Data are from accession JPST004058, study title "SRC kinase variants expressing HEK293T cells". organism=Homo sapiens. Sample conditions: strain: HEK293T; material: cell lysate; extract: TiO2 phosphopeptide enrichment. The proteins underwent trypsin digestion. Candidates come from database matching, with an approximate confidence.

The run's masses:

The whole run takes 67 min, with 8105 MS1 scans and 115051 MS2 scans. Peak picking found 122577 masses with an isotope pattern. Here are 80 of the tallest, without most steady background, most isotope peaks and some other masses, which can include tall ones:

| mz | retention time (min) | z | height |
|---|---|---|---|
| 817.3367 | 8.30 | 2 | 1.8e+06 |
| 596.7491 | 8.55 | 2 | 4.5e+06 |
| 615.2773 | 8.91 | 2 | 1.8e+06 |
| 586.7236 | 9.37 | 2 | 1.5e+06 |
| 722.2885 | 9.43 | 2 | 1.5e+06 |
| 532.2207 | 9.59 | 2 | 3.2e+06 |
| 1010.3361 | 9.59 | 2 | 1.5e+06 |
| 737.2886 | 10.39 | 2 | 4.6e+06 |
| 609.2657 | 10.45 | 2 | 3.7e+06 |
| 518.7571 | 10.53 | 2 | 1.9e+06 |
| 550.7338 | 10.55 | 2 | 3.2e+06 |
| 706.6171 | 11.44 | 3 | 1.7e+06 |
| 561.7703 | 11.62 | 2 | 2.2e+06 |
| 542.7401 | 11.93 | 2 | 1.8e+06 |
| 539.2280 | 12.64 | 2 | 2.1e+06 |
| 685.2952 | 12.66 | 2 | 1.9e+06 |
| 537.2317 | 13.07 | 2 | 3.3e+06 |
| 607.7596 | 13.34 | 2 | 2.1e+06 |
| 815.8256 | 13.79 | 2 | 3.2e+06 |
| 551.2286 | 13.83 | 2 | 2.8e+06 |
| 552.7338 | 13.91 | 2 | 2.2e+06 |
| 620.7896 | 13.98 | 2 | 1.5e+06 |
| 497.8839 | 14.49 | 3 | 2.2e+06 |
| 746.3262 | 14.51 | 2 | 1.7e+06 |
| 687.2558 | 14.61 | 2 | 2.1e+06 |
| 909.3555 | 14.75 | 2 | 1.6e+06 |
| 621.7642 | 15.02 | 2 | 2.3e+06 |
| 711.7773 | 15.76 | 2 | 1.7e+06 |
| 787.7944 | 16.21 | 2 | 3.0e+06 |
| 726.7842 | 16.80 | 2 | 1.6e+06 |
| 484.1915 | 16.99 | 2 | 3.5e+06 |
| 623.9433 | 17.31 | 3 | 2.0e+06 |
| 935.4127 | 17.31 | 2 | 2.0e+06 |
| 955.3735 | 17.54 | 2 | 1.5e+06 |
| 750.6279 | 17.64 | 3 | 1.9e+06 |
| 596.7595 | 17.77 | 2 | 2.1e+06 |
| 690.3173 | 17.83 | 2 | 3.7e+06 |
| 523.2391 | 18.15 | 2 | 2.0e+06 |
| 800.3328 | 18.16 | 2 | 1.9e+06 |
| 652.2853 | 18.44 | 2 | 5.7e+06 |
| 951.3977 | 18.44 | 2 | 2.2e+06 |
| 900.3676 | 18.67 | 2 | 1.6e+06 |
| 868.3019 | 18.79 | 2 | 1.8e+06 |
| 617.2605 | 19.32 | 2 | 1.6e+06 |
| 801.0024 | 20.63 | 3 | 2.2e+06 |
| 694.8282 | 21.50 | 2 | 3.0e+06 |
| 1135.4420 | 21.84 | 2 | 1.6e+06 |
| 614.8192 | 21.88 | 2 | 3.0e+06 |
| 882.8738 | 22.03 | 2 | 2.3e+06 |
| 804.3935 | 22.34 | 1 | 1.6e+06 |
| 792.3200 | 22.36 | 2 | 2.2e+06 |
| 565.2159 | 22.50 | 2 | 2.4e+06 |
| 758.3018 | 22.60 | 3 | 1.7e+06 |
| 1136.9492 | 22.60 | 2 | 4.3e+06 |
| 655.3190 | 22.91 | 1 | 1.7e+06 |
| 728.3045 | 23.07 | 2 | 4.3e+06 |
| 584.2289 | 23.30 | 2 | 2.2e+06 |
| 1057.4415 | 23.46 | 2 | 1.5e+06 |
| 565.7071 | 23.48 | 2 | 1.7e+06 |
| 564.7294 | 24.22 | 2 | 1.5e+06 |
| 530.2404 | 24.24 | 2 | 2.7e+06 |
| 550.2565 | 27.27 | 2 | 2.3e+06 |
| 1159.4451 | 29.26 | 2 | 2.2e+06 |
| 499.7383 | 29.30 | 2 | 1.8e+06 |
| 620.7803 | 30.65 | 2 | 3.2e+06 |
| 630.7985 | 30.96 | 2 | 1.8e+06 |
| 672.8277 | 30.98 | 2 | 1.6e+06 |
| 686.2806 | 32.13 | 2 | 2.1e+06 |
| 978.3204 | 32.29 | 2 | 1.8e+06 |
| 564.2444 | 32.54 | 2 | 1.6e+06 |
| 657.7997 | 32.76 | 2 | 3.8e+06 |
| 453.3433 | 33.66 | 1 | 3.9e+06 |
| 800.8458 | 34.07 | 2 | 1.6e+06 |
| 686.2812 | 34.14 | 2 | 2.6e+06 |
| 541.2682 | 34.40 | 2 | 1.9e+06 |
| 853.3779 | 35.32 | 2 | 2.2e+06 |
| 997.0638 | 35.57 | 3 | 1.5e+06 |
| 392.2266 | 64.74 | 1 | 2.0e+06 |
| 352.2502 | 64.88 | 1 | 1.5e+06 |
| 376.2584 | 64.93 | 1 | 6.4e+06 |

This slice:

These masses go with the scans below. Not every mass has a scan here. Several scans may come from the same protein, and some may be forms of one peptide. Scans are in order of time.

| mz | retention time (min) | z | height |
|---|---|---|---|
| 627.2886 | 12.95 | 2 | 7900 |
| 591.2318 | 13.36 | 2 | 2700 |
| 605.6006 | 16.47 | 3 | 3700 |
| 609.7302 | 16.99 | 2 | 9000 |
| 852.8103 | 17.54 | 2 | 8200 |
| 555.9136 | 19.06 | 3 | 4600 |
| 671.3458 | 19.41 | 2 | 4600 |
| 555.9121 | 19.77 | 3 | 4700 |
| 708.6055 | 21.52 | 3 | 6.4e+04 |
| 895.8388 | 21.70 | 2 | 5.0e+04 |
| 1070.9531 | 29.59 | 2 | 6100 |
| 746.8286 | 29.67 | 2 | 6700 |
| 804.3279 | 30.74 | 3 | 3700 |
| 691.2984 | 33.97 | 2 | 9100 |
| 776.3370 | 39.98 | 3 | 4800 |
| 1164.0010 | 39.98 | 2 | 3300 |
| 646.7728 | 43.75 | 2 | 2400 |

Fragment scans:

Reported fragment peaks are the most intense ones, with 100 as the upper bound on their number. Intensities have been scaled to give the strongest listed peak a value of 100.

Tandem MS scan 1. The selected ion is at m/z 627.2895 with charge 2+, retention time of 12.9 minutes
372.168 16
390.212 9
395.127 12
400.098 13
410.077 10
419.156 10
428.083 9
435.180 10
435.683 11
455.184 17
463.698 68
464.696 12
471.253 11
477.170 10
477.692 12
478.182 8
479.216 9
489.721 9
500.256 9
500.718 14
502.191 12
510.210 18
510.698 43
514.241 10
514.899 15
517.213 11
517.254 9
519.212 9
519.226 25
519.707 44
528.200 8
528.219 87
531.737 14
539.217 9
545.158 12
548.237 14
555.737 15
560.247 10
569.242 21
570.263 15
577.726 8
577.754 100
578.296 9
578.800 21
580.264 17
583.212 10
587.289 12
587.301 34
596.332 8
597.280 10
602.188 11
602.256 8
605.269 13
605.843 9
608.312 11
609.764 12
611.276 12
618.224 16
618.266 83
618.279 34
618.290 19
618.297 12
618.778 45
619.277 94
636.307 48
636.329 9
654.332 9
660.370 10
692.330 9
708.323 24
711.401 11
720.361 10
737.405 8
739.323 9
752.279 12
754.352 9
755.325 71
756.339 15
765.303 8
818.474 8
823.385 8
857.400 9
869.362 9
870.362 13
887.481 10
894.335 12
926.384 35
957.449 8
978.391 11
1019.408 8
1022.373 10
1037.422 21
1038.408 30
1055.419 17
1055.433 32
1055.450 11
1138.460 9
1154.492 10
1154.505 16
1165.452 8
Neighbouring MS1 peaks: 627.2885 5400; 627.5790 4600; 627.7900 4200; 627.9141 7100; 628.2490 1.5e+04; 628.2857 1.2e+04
Identified fragments: y3 = 517.213, y4 = 618.266, y5 = 755.325, y6 = 869.362, y6(2+) = 435.180, y7 = 926.384, y7(2+) = 463.698, y8 = 1055.433, y8(2+) = 528.219, y9 = 1154.505, y9(2+) = 577.754, b6 = 636.307, y7-NH3(2+) = 455.184, y8-H2O = 1037.422, y8-NH3 = 1038.408, y8-H2O(2+) = 519.212, y8-NH3(2+) = 519.707, y9-NH3(2+) = 569.242, b6-H2O = 618.297, b6-NH3 = 619.277, a6 = 608.312, precursor-H3PO4(2+) = 578.296, precursor-H2O(2+) = 618.279, precursor-NH3(2+) = 618.778, y6(2+)+i = 435.683
Leading candidate: VVEGNHTVY[Phospho]R (0.99)
From: Cytohesin-1 (CYTH1, Q15438)

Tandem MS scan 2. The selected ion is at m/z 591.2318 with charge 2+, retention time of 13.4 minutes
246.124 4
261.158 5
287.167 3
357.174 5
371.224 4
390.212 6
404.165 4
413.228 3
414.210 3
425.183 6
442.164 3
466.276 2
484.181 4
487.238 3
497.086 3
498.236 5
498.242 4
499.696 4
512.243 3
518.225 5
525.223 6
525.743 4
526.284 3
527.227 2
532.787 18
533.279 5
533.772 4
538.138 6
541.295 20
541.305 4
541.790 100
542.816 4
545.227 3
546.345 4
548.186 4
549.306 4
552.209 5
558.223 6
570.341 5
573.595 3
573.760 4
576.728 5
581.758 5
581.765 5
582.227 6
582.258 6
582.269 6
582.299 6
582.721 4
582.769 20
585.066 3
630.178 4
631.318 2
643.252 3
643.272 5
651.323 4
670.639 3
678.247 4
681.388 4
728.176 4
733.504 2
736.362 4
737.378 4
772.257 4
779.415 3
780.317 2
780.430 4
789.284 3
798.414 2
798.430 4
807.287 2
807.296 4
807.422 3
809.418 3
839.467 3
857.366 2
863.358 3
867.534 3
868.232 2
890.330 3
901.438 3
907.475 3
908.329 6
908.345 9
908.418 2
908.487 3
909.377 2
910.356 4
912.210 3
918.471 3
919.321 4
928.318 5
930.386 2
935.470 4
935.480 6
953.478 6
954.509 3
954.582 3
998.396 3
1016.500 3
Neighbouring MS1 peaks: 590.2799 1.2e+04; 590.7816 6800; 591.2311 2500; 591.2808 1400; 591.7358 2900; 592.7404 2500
Identified fragments: y2 = 261.158, y5 = 678.247, y6 = 807.296, y7 = 908.345, y6-H2O = 789.284, y7-H2O = 890.330, a2 = 246.124, precursor-H2O(2+) = 582.227, precursor-NH3(2+) = 582.721
Leading candidate: C[Carbamidomethyl]LTEY[Phospho]SSNK (0.80)
From: Cyclin-G1 (CCNG1, P51959), if the peptide is right

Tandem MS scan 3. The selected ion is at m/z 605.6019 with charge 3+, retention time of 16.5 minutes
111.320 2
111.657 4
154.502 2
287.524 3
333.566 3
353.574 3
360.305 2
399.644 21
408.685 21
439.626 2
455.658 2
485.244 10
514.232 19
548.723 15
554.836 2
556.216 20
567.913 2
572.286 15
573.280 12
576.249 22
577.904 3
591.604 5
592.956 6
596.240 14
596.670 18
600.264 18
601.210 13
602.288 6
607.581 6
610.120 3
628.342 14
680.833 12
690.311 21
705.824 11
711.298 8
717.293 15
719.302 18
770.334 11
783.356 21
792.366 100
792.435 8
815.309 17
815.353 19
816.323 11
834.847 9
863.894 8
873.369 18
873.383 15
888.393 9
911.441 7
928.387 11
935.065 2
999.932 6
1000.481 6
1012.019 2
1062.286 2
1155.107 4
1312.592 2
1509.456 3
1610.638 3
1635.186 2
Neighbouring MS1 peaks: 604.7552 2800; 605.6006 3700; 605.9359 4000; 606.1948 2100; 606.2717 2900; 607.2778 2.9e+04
Identified fragments: y4 = 485.244, y5 = 572.286, y6 = 815.309, y7 = 928.387, y8(2+) = 514.232, y13(2+) = 792.366, b9 = 1000.481, b14(2+) = 834.847, y6-NH3(2+) = 399.644, y13-H2O(2+) = 783.356, b7-H2O = 770.334
Leading candidate: AC[Carbamidomethyl]SDRPTVIY[Phospho]SSNHK (0.99)
From: DNA damage-binding protein 1 (DDB1, Q16531)

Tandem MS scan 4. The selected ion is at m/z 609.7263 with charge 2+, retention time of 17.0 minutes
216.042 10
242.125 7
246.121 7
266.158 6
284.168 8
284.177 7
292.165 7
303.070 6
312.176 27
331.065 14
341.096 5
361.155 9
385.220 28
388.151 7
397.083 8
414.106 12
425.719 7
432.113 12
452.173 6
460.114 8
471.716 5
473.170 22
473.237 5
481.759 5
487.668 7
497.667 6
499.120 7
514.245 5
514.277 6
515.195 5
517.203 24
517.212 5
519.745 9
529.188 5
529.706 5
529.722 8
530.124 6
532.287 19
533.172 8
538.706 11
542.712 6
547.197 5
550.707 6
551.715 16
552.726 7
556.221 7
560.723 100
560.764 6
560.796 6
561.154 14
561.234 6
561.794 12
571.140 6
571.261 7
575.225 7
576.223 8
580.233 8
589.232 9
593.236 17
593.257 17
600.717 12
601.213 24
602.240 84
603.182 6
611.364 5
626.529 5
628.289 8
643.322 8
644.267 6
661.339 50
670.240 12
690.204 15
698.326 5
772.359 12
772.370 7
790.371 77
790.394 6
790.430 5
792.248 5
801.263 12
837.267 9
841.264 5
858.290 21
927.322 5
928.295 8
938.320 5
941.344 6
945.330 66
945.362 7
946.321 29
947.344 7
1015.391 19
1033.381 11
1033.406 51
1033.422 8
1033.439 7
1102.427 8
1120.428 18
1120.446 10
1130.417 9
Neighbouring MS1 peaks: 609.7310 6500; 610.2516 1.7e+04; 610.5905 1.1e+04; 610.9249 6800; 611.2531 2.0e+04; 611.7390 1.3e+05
Identified fragments: y2 = 312.176, y4 = 670.240, y5 = 801.263, y6 = 858.290, y7 = 945.330, y7(2+) = 473.170, y8(2+) = 529.706, b3 = 361.155, b6 = 792.248, y6-NH3 = 841.264, y7-H2O = 927.322, y7-NH3 = 928.295, precursor-H2O(2+) = 600.717, precursor-NH3(2+) = 601.213, imm(Y(ph)) = 216.042
Leading candidate: C[Carbamidomethyl]LSGMY[Phospho]DHR (0.99)
From: Heterogeneous nuclear ribonucleoprotein F (HNRNPF, P52597)

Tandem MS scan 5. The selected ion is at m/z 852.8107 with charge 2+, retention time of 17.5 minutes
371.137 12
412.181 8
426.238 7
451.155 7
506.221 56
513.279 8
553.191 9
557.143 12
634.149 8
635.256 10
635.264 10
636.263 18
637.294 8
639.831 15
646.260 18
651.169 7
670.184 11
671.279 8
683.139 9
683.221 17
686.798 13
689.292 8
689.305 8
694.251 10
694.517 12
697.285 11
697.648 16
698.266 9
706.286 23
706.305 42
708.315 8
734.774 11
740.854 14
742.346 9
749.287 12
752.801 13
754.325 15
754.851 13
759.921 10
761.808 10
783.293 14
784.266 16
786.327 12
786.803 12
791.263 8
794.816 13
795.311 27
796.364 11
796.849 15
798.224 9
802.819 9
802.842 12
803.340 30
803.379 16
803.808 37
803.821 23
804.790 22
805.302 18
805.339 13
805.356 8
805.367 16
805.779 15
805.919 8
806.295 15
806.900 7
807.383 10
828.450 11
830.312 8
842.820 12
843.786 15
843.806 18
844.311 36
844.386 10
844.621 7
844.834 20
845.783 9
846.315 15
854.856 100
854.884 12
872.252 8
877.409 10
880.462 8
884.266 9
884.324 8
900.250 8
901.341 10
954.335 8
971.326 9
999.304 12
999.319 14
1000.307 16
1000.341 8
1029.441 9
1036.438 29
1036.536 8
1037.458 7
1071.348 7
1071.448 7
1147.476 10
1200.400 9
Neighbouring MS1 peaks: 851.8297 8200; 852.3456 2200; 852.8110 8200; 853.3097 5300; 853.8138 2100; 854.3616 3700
Identified fragments: y4 = 506.221, y5 = 635.264, y6 = 706.305, y7 = 805.367, y9 = 1036.438, b8 = 900.250, b9 = 999.319, y10-H2O = 1147.476, y12-H3PO4(2+) = 646.260, b6-H2O = 651.169, b9-H3PO4 = 901.341, a8 = 872.252, a9 = 971.326, precursor-H3PO4(2+) = 803.821, precursor-H2O(2+) = 843.806, precursor-H2O(2+)+i = 844.311
Leading candidate: EGES[Phospho]GEC[Carbamidomethyl]AVAESEDR (0.90)
From: Biorientation of chromosomes in cell division protein 1-like 1 (BOD1L1, Q8NFC6)

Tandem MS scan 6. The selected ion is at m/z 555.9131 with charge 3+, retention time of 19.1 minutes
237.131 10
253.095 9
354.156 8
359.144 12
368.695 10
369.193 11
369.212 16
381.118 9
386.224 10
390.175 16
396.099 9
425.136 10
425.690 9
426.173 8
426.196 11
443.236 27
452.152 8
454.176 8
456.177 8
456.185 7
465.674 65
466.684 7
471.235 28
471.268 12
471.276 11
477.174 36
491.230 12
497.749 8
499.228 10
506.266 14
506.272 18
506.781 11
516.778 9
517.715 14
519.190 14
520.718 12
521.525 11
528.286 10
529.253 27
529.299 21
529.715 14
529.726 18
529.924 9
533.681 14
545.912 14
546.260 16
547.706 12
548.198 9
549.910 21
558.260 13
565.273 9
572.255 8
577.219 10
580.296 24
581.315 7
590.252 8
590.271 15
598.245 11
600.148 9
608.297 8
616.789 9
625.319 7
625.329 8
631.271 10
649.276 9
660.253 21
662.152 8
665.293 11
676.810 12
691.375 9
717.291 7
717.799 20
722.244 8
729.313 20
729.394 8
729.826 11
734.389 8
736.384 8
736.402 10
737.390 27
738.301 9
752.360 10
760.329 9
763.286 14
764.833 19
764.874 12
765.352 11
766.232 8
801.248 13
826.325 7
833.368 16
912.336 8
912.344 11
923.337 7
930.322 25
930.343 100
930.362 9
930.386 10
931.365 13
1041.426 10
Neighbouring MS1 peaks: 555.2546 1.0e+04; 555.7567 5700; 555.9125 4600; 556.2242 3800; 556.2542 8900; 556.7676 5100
Identified fragments: y3 = 477.174, y4 = 590.252, y6 = 930.343, y6(2+) = 465.674, y7(2+) = 529.726, y8(2+) = 598.245, y10(2+) = 729.313, y11(2+) = 764.833, b4 = 471.235, b5 = 608.297, b6 = 736.384, b6(2+) = 368.695, y4-H2O = 572.255, y6-H2O = 912.336, y7-NH3 = 1041.426, y7-H2O(2+) = 520.718, b3-H2O = 354.156, a4 = 443.236, a5 = 580.296, precursor-H2O(3+) = 549.910, precursor(2+) = 833.368, internal-PY[Phospho]L = 454.176, internal-Y[Phospho]LY[Phospho] = 600.148
Leading candidate: HAYVHKPY[Phospho]LY[Phospho]SK (0.99)
From: Biorientation of chromosomes in cell division protein 1-like 1 (BOD1L1, Q8NFC6)

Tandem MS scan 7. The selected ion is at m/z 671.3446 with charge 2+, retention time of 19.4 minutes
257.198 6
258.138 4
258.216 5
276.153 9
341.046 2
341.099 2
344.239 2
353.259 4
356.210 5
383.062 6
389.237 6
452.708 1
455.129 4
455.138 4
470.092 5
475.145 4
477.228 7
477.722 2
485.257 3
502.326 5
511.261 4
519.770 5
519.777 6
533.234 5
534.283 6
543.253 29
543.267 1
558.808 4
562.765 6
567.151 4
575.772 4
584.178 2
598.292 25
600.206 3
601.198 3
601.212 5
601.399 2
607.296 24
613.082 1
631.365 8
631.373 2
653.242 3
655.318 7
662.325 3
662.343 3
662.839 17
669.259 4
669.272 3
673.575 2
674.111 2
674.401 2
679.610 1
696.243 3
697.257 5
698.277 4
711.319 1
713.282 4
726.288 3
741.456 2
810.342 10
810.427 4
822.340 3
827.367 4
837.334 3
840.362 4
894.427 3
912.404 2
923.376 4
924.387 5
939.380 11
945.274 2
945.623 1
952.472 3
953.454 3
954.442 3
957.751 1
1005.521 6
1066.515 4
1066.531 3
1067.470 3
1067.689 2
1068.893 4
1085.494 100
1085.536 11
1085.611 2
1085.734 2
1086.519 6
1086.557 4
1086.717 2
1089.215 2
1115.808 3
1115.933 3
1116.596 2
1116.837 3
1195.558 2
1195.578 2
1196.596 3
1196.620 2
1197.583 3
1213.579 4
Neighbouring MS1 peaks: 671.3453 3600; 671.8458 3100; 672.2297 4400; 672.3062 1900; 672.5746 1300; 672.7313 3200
Identified fragments: y2 = 276.153, y3 = 389.237, y4 = 502.326, y5 = 631.365, y8 = 1085.494, y8(2+) = 543.253, y9 = 1213.579, y9(2+) = 607.296, b2 = 257.198, b5 = 711.319, b6 = 840.362, b7 = 953.454, b7(2+) = 477.228, b8 = 1066.531, b9 = 1195.578, b9(2+) = 598.292, y8-H2O = 1067.470, b6-H2O = 822.340, precursor-H2O(2+) = 662.343, precursor-NH3(2+) = 662.839, internal-PNY[Phospho] = 455.129, internal-ELLE = 485.257, internal-PNY[Phospho]E = 584.178, internal-NY[Phospho]EL = 600.206, internal-PNY[Phospho]EL = 697.257, internal-PNY[Phospho]ELL = 810.342
Leading candidate: KKPNY[Phospho]ELLEK (0.99)
From: Cyclin-L1 (CCNL1, Q9UK58)

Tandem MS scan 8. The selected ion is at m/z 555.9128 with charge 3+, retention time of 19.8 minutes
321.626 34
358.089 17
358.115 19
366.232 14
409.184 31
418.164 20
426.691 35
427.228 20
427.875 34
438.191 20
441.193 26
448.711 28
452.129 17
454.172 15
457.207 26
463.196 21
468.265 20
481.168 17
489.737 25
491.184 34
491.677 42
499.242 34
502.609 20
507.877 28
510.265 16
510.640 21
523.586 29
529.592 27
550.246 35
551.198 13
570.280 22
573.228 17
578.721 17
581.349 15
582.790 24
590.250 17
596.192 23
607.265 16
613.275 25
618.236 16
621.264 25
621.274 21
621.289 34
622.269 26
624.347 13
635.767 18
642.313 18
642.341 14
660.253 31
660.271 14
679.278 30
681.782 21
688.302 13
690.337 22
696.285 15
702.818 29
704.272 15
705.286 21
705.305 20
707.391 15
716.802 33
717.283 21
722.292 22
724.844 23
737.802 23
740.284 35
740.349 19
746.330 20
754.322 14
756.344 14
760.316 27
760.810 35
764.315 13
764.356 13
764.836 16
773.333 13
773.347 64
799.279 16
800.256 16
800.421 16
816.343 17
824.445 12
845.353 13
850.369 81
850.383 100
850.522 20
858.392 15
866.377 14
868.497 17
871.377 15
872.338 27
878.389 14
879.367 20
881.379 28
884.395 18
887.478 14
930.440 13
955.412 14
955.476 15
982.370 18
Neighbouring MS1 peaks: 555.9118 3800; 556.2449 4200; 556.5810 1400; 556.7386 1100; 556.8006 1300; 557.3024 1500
Identified fragments: y6 = 850.369, y7(2+) = 489.737, y11(2+) = 764.836, b3 = 452.129, b4 = 551.198, b6 = 816.343, b7(2+) = 457.207, b8(2+) = 578.721, b10(2+) = 716.802, b11(2+) = 760.316, precursor-NH3(3+) = 550.246
Leading candidate: HAY[Phospho]VHKPY[Phospho]LYSK (0.50); HAY[Phospho]VHKPYLY[Phospho]SK (0.40)
Too few site-determining ions to place the modification firmly.
From: Biorientation of chromosomes in cell division protein 1-like 1 (BOD1L1, Q8NFC6)

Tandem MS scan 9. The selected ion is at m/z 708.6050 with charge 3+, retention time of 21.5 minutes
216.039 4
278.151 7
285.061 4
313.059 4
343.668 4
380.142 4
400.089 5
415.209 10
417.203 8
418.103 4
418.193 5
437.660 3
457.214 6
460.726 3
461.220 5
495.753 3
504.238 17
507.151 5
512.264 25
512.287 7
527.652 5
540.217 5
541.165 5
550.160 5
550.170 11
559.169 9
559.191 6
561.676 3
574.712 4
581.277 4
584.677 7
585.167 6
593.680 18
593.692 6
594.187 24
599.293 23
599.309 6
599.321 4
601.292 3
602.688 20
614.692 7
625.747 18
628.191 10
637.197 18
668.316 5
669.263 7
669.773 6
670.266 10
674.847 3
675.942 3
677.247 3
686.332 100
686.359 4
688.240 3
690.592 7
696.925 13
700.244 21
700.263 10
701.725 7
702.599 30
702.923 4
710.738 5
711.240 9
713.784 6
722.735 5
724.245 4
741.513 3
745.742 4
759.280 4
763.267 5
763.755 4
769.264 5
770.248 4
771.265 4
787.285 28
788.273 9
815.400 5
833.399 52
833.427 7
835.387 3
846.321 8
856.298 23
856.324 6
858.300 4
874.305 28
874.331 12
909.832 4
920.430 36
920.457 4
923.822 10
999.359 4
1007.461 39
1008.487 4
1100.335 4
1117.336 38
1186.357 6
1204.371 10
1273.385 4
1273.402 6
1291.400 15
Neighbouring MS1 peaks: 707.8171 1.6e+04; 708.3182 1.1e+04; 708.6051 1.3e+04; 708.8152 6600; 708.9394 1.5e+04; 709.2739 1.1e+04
Identified fragments: y4 = 504.238, y7 = 833.399, y7(2+) = 417.203, y8 = 920.430, b9 = 1204.371, b10 = 1291.400, b9-H2O = 1186.357, b10-H2O = 1273.402, precursor-H3PO4(3+) = 675.942, precursor-H2O(3+) = 702.599, precursor-NH3(3+) = 702.923
Leading candidate: [Acetyl]-M[Oxidation]EEDDS[Phospho]YVPSDLTAEER (0.30); [Acetyl]-M[Oxidation]EEDDSY[Phospho]VPSDLTAEER (0.25)
Too few site-determining ions to place the modification firmly.
From: Cytohesin-1 (CYTH1, Q15438), if the peptide is right

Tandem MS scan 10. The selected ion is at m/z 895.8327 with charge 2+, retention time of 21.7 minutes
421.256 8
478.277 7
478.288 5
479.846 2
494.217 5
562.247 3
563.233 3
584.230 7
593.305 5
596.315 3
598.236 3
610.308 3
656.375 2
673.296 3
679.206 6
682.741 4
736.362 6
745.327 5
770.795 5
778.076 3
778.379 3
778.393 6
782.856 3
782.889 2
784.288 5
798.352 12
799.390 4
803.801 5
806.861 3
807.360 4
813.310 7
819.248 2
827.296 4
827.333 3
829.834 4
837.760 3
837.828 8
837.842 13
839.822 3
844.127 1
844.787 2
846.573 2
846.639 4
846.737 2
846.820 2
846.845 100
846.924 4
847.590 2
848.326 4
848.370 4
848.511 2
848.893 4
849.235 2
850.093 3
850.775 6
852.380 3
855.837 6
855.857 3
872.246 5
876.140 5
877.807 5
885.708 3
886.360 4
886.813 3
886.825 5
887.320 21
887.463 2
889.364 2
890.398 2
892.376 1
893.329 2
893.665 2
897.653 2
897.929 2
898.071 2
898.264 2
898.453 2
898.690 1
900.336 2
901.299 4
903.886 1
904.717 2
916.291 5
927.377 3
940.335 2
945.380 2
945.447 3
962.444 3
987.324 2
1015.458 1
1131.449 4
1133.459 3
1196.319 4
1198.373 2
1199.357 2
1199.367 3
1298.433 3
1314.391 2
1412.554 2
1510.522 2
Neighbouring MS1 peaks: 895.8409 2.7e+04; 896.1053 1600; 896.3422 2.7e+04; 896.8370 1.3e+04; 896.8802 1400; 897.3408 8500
Identified fragments: y3 = 421.256, y4 = 478.277, y5 = 593.305, y7 = 778.379, y8 = 945.380, y10 = 1131.449, y11 = 1298.433, y15(2+) = 827.296, b11 = 1198.373, y8-H2O = 927.377, y9-H3PO4 = 962.444, b6-H3PO4 = 562.247, precursor-H3PO4(2+) = 846.845, precursor-H2O(2+) = 886.825, precursor-NH3(2+) = 887.320, b11+i = 1199.367
Leading candidate: HSGPNS[Phospho]ADS[Phospho]ANDGFVR (0.60); HS[Phospho]GPNSADS[Phospho]ANDGFVR (0.40)
Too few site-determining ions to place the modification firmly.
From: Heterogeneous nuclear ribonucleoprotein F (HNRNPF, P52597)

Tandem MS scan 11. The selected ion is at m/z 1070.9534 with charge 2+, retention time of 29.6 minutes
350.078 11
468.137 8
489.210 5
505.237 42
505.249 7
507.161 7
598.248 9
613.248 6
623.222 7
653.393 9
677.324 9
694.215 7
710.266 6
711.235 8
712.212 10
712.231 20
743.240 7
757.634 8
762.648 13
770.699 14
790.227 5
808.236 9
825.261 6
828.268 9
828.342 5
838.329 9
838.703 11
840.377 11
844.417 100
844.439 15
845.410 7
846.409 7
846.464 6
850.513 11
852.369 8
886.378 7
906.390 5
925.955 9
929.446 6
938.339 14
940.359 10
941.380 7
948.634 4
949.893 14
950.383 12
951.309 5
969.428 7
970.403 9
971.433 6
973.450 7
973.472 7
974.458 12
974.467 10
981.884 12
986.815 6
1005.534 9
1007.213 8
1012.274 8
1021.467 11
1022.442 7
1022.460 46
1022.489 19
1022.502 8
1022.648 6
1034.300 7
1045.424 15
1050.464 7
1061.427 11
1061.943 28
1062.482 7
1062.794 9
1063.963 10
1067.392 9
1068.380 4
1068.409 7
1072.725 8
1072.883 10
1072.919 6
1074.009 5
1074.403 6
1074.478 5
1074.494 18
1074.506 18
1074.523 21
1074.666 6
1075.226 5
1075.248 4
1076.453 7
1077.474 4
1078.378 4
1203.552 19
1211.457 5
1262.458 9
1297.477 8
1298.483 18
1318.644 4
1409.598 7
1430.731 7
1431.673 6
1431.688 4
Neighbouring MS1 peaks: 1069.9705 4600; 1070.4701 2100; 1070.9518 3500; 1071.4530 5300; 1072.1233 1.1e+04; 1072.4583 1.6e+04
Identified fragments: y4 = 505.237, y7 = 844.417, y8 = 973.450, y9 = 1074.506, y10 = 1203.552, y16(2+) = 949.893, b6 = 711.235, b7 = 825.261, b8 = 938.339, b9 = 1067.392, b11 = 1297.477, y16-NH3(2+) = 941.380, b6-H3PO4 = 613.248, b7-NH3 = 808.236, b8-H3PO4 = 840.377, b9-H3PO4 = 969.428, precursor-H2O(2+) = 1061.943
Leading candidate: IEDS[Phospho]GENLETEPLESQDR (0.90)
From: Ribonuclease P protein subunit p38 (RPP38, P78345)

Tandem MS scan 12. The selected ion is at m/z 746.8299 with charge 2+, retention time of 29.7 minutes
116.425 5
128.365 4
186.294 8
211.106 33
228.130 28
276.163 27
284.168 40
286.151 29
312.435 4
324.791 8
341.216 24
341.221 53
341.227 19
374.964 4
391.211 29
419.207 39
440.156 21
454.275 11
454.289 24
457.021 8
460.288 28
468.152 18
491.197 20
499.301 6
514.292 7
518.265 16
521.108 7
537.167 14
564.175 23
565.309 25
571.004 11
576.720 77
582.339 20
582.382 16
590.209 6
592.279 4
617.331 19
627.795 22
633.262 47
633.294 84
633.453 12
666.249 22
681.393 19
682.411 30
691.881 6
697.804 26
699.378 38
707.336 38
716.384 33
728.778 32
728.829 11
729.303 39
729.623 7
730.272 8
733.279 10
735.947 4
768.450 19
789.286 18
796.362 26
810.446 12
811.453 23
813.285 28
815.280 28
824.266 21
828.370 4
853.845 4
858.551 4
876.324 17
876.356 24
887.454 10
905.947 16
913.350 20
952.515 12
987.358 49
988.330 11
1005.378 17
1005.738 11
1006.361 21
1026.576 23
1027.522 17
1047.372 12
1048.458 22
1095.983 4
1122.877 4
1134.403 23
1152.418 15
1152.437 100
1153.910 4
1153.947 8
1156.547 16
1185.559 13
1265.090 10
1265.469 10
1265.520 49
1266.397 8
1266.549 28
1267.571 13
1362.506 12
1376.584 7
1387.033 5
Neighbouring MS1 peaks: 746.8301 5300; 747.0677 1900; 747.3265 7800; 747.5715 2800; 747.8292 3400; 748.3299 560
Identified fragments: y2 = 276.163, y5 = 633.294, y6 = 876.324, y7 = 1005.378, y8 = 1152.437, y8(2+) = 576.720, y9 = 1265.520, y9(2+) = 633.262, b2 = 228.130, b3 = 341.216, b5 = 617.331, y7-H2O = 987.358, y7-NH3 = 988.330, b2-NH3 = 211.106
Leading candidate: VQIFEY[Phospho]NENTR (0.99)
From: Nucleoporin SEH1 (SEH1L, Q96EE3)

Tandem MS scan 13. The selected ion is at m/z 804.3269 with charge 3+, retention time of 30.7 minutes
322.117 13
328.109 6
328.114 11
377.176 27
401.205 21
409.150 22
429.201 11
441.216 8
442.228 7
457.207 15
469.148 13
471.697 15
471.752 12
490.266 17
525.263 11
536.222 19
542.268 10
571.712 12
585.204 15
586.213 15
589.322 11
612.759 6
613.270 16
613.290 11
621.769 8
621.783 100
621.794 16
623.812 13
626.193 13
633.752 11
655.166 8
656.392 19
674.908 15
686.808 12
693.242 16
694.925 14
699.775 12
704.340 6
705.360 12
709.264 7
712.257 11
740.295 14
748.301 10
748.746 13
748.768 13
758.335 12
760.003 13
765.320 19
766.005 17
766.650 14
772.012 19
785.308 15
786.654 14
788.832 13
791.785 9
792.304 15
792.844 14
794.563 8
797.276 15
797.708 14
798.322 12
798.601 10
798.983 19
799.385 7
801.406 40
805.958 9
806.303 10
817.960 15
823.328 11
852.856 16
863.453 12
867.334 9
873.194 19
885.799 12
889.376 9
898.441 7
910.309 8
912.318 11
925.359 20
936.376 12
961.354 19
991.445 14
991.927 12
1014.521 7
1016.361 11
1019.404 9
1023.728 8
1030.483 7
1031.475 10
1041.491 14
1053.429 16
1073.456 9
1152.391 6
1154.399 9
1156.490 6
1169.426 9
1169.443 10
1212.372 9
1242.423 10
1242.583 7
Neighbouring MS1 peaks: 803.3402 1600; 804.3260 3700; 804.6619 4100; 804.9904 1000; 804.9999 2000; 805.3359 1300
Identified fragments: y3 = 377.176, y4 = 490.266, y5 = 589.322, y6 = 704.340, y7 = 801.406, y7(2+) = 401.205, y9 = 1030.483, y11 = 1242.583, y11(2+) = 621.783, b4 = 542.268, b5 = 709.264, b7 = 925.359, b9 = 1169.426, b9(2+) = 585.204, b12(2+) = 748.768, b16(2+) = 961.354, y8-NH3 = 898.441, y11-NH3(2+) = 613.270, b8-H3PO4(2+) = 471.697, b9-NH3 = 1152.391, b9-H3PO4(2+) = 536.222, b12-H3PO4(2+) = 699.775, b13-NH3(2+) = 797.276, precursor-H2O(3+) = 798.322, internal-PDD = 328.114
Leading candidate: QHYLS[Phospho]SEDEPDDNPDVLDSR (0.45); QHY[Phospho]LSSEDEPDDNPDVLDSR (0.40); QHYLSS[Phospho]EDEPDDNPDVLDSR (0.10)
Too few site-determining ions to place the modification firmly.
From: Biorientation of chromosomes in cell division protein 1-like 1 (BOD1L1, Q8NFC6)

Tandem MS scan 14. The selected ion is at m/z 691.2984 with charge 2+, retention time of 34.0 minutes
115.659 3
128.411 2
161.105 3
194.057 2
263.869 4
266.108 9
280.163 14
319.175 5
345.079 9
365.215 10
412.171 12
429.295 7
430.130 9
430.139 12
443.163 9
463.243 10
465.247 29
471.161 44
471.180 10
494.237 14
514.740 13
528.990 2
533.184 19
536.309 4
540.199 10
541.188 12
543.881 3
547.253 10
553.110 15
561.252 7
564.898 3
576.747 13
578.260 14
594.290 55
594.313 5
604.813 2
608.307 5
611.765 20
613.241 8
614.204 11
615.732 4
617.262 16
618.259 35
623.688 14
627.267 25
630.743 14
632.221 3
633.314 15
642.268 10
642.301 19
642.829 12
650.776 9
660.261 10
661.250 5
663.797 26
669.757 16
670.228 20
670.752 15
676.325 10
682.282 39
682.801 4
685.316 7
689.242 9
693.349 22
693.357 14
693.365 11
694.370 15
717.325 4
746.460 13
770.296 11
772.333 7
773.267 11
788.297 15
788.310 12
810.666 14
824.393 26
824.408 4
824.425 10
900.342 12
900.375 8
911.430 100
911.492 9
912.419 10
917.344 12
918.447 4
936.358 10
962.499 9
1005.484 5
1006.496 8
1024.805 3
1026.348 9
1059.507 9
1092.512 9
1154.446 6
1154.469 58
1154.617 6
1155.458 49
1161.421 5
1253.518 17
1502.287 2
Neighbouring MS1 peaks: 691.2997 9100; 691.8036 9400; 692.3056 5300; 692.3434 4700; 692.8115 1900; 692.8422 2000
Identified fragments: y4 = 465.247, y5 = 594.290, y6 = 693.357, y7 = 824.393, y8 = 911.430, y9 = 1154.469, y10 = 1253.518, y10(2+) = 627.267, b4 = 471.161, b6 = 689.242, b7 = 788.310, b8 = 917.344, y6-NH3 = 676.325, y10-H2O(2+) = 618.259, b7-H2O = 770.296, b10-NH3 = 1161.421, precursor-H3PO4(2+) = 642.301, precursor-H2O(2+) = 682.282, internal-VY[Phospho]S = 430.139
Leading candidate: GAVY[Phospho]SMVEFNGK (0.99)
From: DNA damage-binding protein 1 (DDB1, Q16531)

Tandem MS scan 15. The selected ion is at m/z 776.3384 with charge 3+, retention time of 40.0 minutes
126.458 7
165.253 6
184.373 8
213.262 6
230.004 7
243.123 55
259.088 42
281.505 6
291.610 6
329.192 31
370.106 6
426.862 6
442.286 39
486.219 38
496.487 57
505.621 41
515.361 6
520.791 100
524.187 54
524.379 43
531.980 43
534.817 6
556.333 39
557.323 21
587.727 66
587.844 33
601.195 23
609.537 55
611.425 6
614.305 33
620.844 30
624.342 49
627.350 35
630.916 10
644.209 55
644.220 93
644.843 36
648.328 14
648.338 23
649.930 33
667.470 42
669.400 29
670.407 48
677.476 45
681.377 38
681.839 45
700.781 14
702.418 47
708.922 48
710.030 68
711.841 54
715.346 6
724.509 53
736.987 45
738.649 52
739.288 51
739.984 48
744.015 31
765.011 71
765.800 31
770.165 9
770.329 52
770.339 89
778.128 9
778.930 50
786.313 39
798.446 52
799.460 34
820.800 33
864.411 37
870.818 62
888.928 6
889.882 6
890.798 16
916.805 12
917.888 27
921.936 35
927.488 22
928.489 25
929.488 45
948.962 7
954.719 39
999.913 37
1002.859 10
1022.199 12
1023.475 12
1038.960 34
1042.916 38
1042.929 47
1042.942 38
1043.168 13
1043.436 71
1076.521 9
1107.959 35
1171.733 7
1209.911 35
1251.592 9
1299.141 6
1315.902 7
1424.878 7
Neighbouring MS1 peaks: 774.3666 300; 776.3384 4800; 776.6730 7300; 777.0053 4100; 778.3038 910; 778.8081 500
Identified fragments: y3 = 329.192, y6 = 669.400, y7 = 798.446, y8 = 927.488, y9(2+) = 520.791, y16(2+) = 1042.942, b4 = 601.195, b9(2+) = 644.220, b15(2+) = 999.913, b12-H2O(2+) = 820.800, precursor-H2O(3+) = 770.339, y8+i = 928.489, y16(2+)+i = 1043.436
Leading candidate: IEY[Phospho]DAY[Phospho]RTDLEELNLGPR (0.90)
From: Arfaptin-1 (ARFIP1, P53367)

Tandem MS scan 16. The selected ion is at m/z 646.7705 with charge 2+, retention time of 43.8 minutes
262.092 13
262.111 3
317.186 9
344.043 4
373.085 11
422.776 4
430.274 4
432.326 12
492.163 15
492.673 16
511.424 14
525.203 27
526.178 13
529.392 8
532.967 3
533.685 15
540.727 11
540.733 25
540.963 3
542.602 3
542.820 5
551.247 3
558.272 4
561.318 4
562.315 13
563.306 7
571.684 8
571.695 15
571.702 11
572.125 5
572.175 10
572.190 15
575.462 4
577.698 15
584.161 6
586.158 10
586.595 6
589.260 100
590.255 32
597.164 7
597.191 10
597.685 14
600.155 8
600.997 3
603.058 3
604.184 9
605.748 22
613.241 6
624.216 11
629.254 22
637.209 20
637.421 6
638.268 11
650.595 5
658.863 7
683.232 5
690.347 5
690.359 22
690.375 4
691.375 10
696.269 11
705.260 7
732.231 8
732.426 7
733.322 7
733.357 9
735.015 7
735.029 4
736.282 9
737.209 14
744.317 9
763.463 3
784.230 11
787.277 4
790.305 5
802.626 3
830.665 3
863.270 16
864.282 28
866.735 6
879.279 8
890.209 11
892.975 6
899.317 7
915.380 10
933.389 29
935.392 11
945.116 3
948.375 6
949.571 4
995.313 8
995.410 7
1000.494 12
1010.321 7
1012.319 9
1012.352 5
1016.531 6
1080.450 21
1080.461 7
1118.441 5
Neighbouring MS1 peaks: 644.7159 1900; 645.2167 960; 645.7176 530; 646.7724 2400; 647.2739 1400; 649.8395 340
Identified fragments: y4 = 430.274, y5 = 561.318, y6 = 690.359, y7 = 933.389, y8 = 1080.461, y8(2+) = 540.733, y9(2+) = 589.260, b5 = 732.231, b6 = 863.270, b9 = 1118.441, y7-H2O = 915.380, precursor-NH3(2+) = 638.268
Leading candidate: DPFY[Phospho]EMLAAR (0.99)
From: Cytohesin-1 (CYTH1, Q15438) (or a close relative)

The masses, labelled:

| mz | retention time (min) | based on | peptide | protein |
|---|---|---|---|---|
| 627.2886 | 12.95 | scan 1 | VVEGNHTVY[Phospho]R | CYTH1 |
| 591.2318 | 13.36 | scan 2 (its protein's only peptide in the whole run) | C[Carbamidomethyl]LTEY[Phospho]SSNK (uncertain) | CCNG1, if the peptide is right (rests on one peptide) |
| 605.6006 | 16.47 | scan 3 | AC[Carbamidomethyl]SDRPTVIY[Phospho]SSNHK | DDB1 |
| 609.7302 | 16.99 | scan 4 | C[Carbamidomethyl]LSGMY[Phospho]DHR | HNRNPF |
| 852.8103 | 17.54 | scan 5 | EGES[Phospho]GEC[Carbamidomethyl]AVAESEDR | BOD1L1 |
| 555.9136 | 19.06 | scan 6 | HAYVHKPY[Phospho]LY[Phospho]SK | BOD1L1 |
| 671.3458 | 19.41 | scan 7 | KKPNY[Phospho]ELLEK | CCNL1 |
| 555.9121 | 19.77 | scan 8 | HAY[Phospho]VHKPY[Phospho]LYSK (site uncertain) | BOD1L1 |
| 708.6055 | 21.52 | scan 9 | [Acetyl]-M[Oxidation]EEDDS[Phospho]YVPSDLTAEER (only a guess) | CYTH1, if the peptide is right |
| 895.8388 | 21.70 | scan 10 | HSGPNS[Phospho]ADS[Phospho]ANDGFVR (site uncertain) | HNRNPF |
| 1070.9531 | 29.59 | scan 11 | IEDS[Phospho]GENLETEPLESQDR | RPP38 |
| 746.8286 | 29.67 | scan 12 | VQIFEY[Phospho]NENTR | SEH1L |
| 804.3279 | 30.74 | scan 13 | QHYLS[Phospho]SEDEPDDNPDVLDSR (site uncertain) | BOD1L1 |
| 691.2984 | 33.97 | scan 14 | GAVY[Phospho]SMVEFNGK | DDB1 |
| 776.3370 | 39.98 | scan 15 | IEY[Phospho]DAY[Phospho]RTDLEELNLGPR | ARFIP1 |
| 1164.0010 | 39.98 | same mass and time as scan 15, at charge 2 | IEY[Phospho]DAY[Phospho]RTDLEELNLGPR | ARFIP1 |
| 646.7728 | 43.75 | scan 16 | DPFY[Phospho]EMLAAR | CYTH1 (or a close relative) |

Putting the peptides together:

- Scans 1 and 16: 2 peptides of Cytohesin-1 (CYTH1, Q15438). These scans cover residues 347-356 and 379-388 of its 398 residues. 1 of the peptides could also come from a close relative. Scan 9 may belong here too.
- Scans 3 and 14: 2 peptides of DNA damage-binding protein 1 (DDB1, Q16531). These scans cover residues 651-665 and 868-879 of its 1140 residues.
- Scans 4 and 10: 2 peptides of Heterogeneous nuclear ribonucleoprotein F (HNRNPF, P52597). These scans cover residues 99-114 and 267-275 of its 415 residues.
- Scans 5, 6, 8 and 13: 3 peptides of Biorientation of chromosomes in cell division protein 1-like 1 (BOD1L1, Q8NFC6). These scans cover residues 468-479, 1612-1626 and 2775-2794 of its 3051 residues.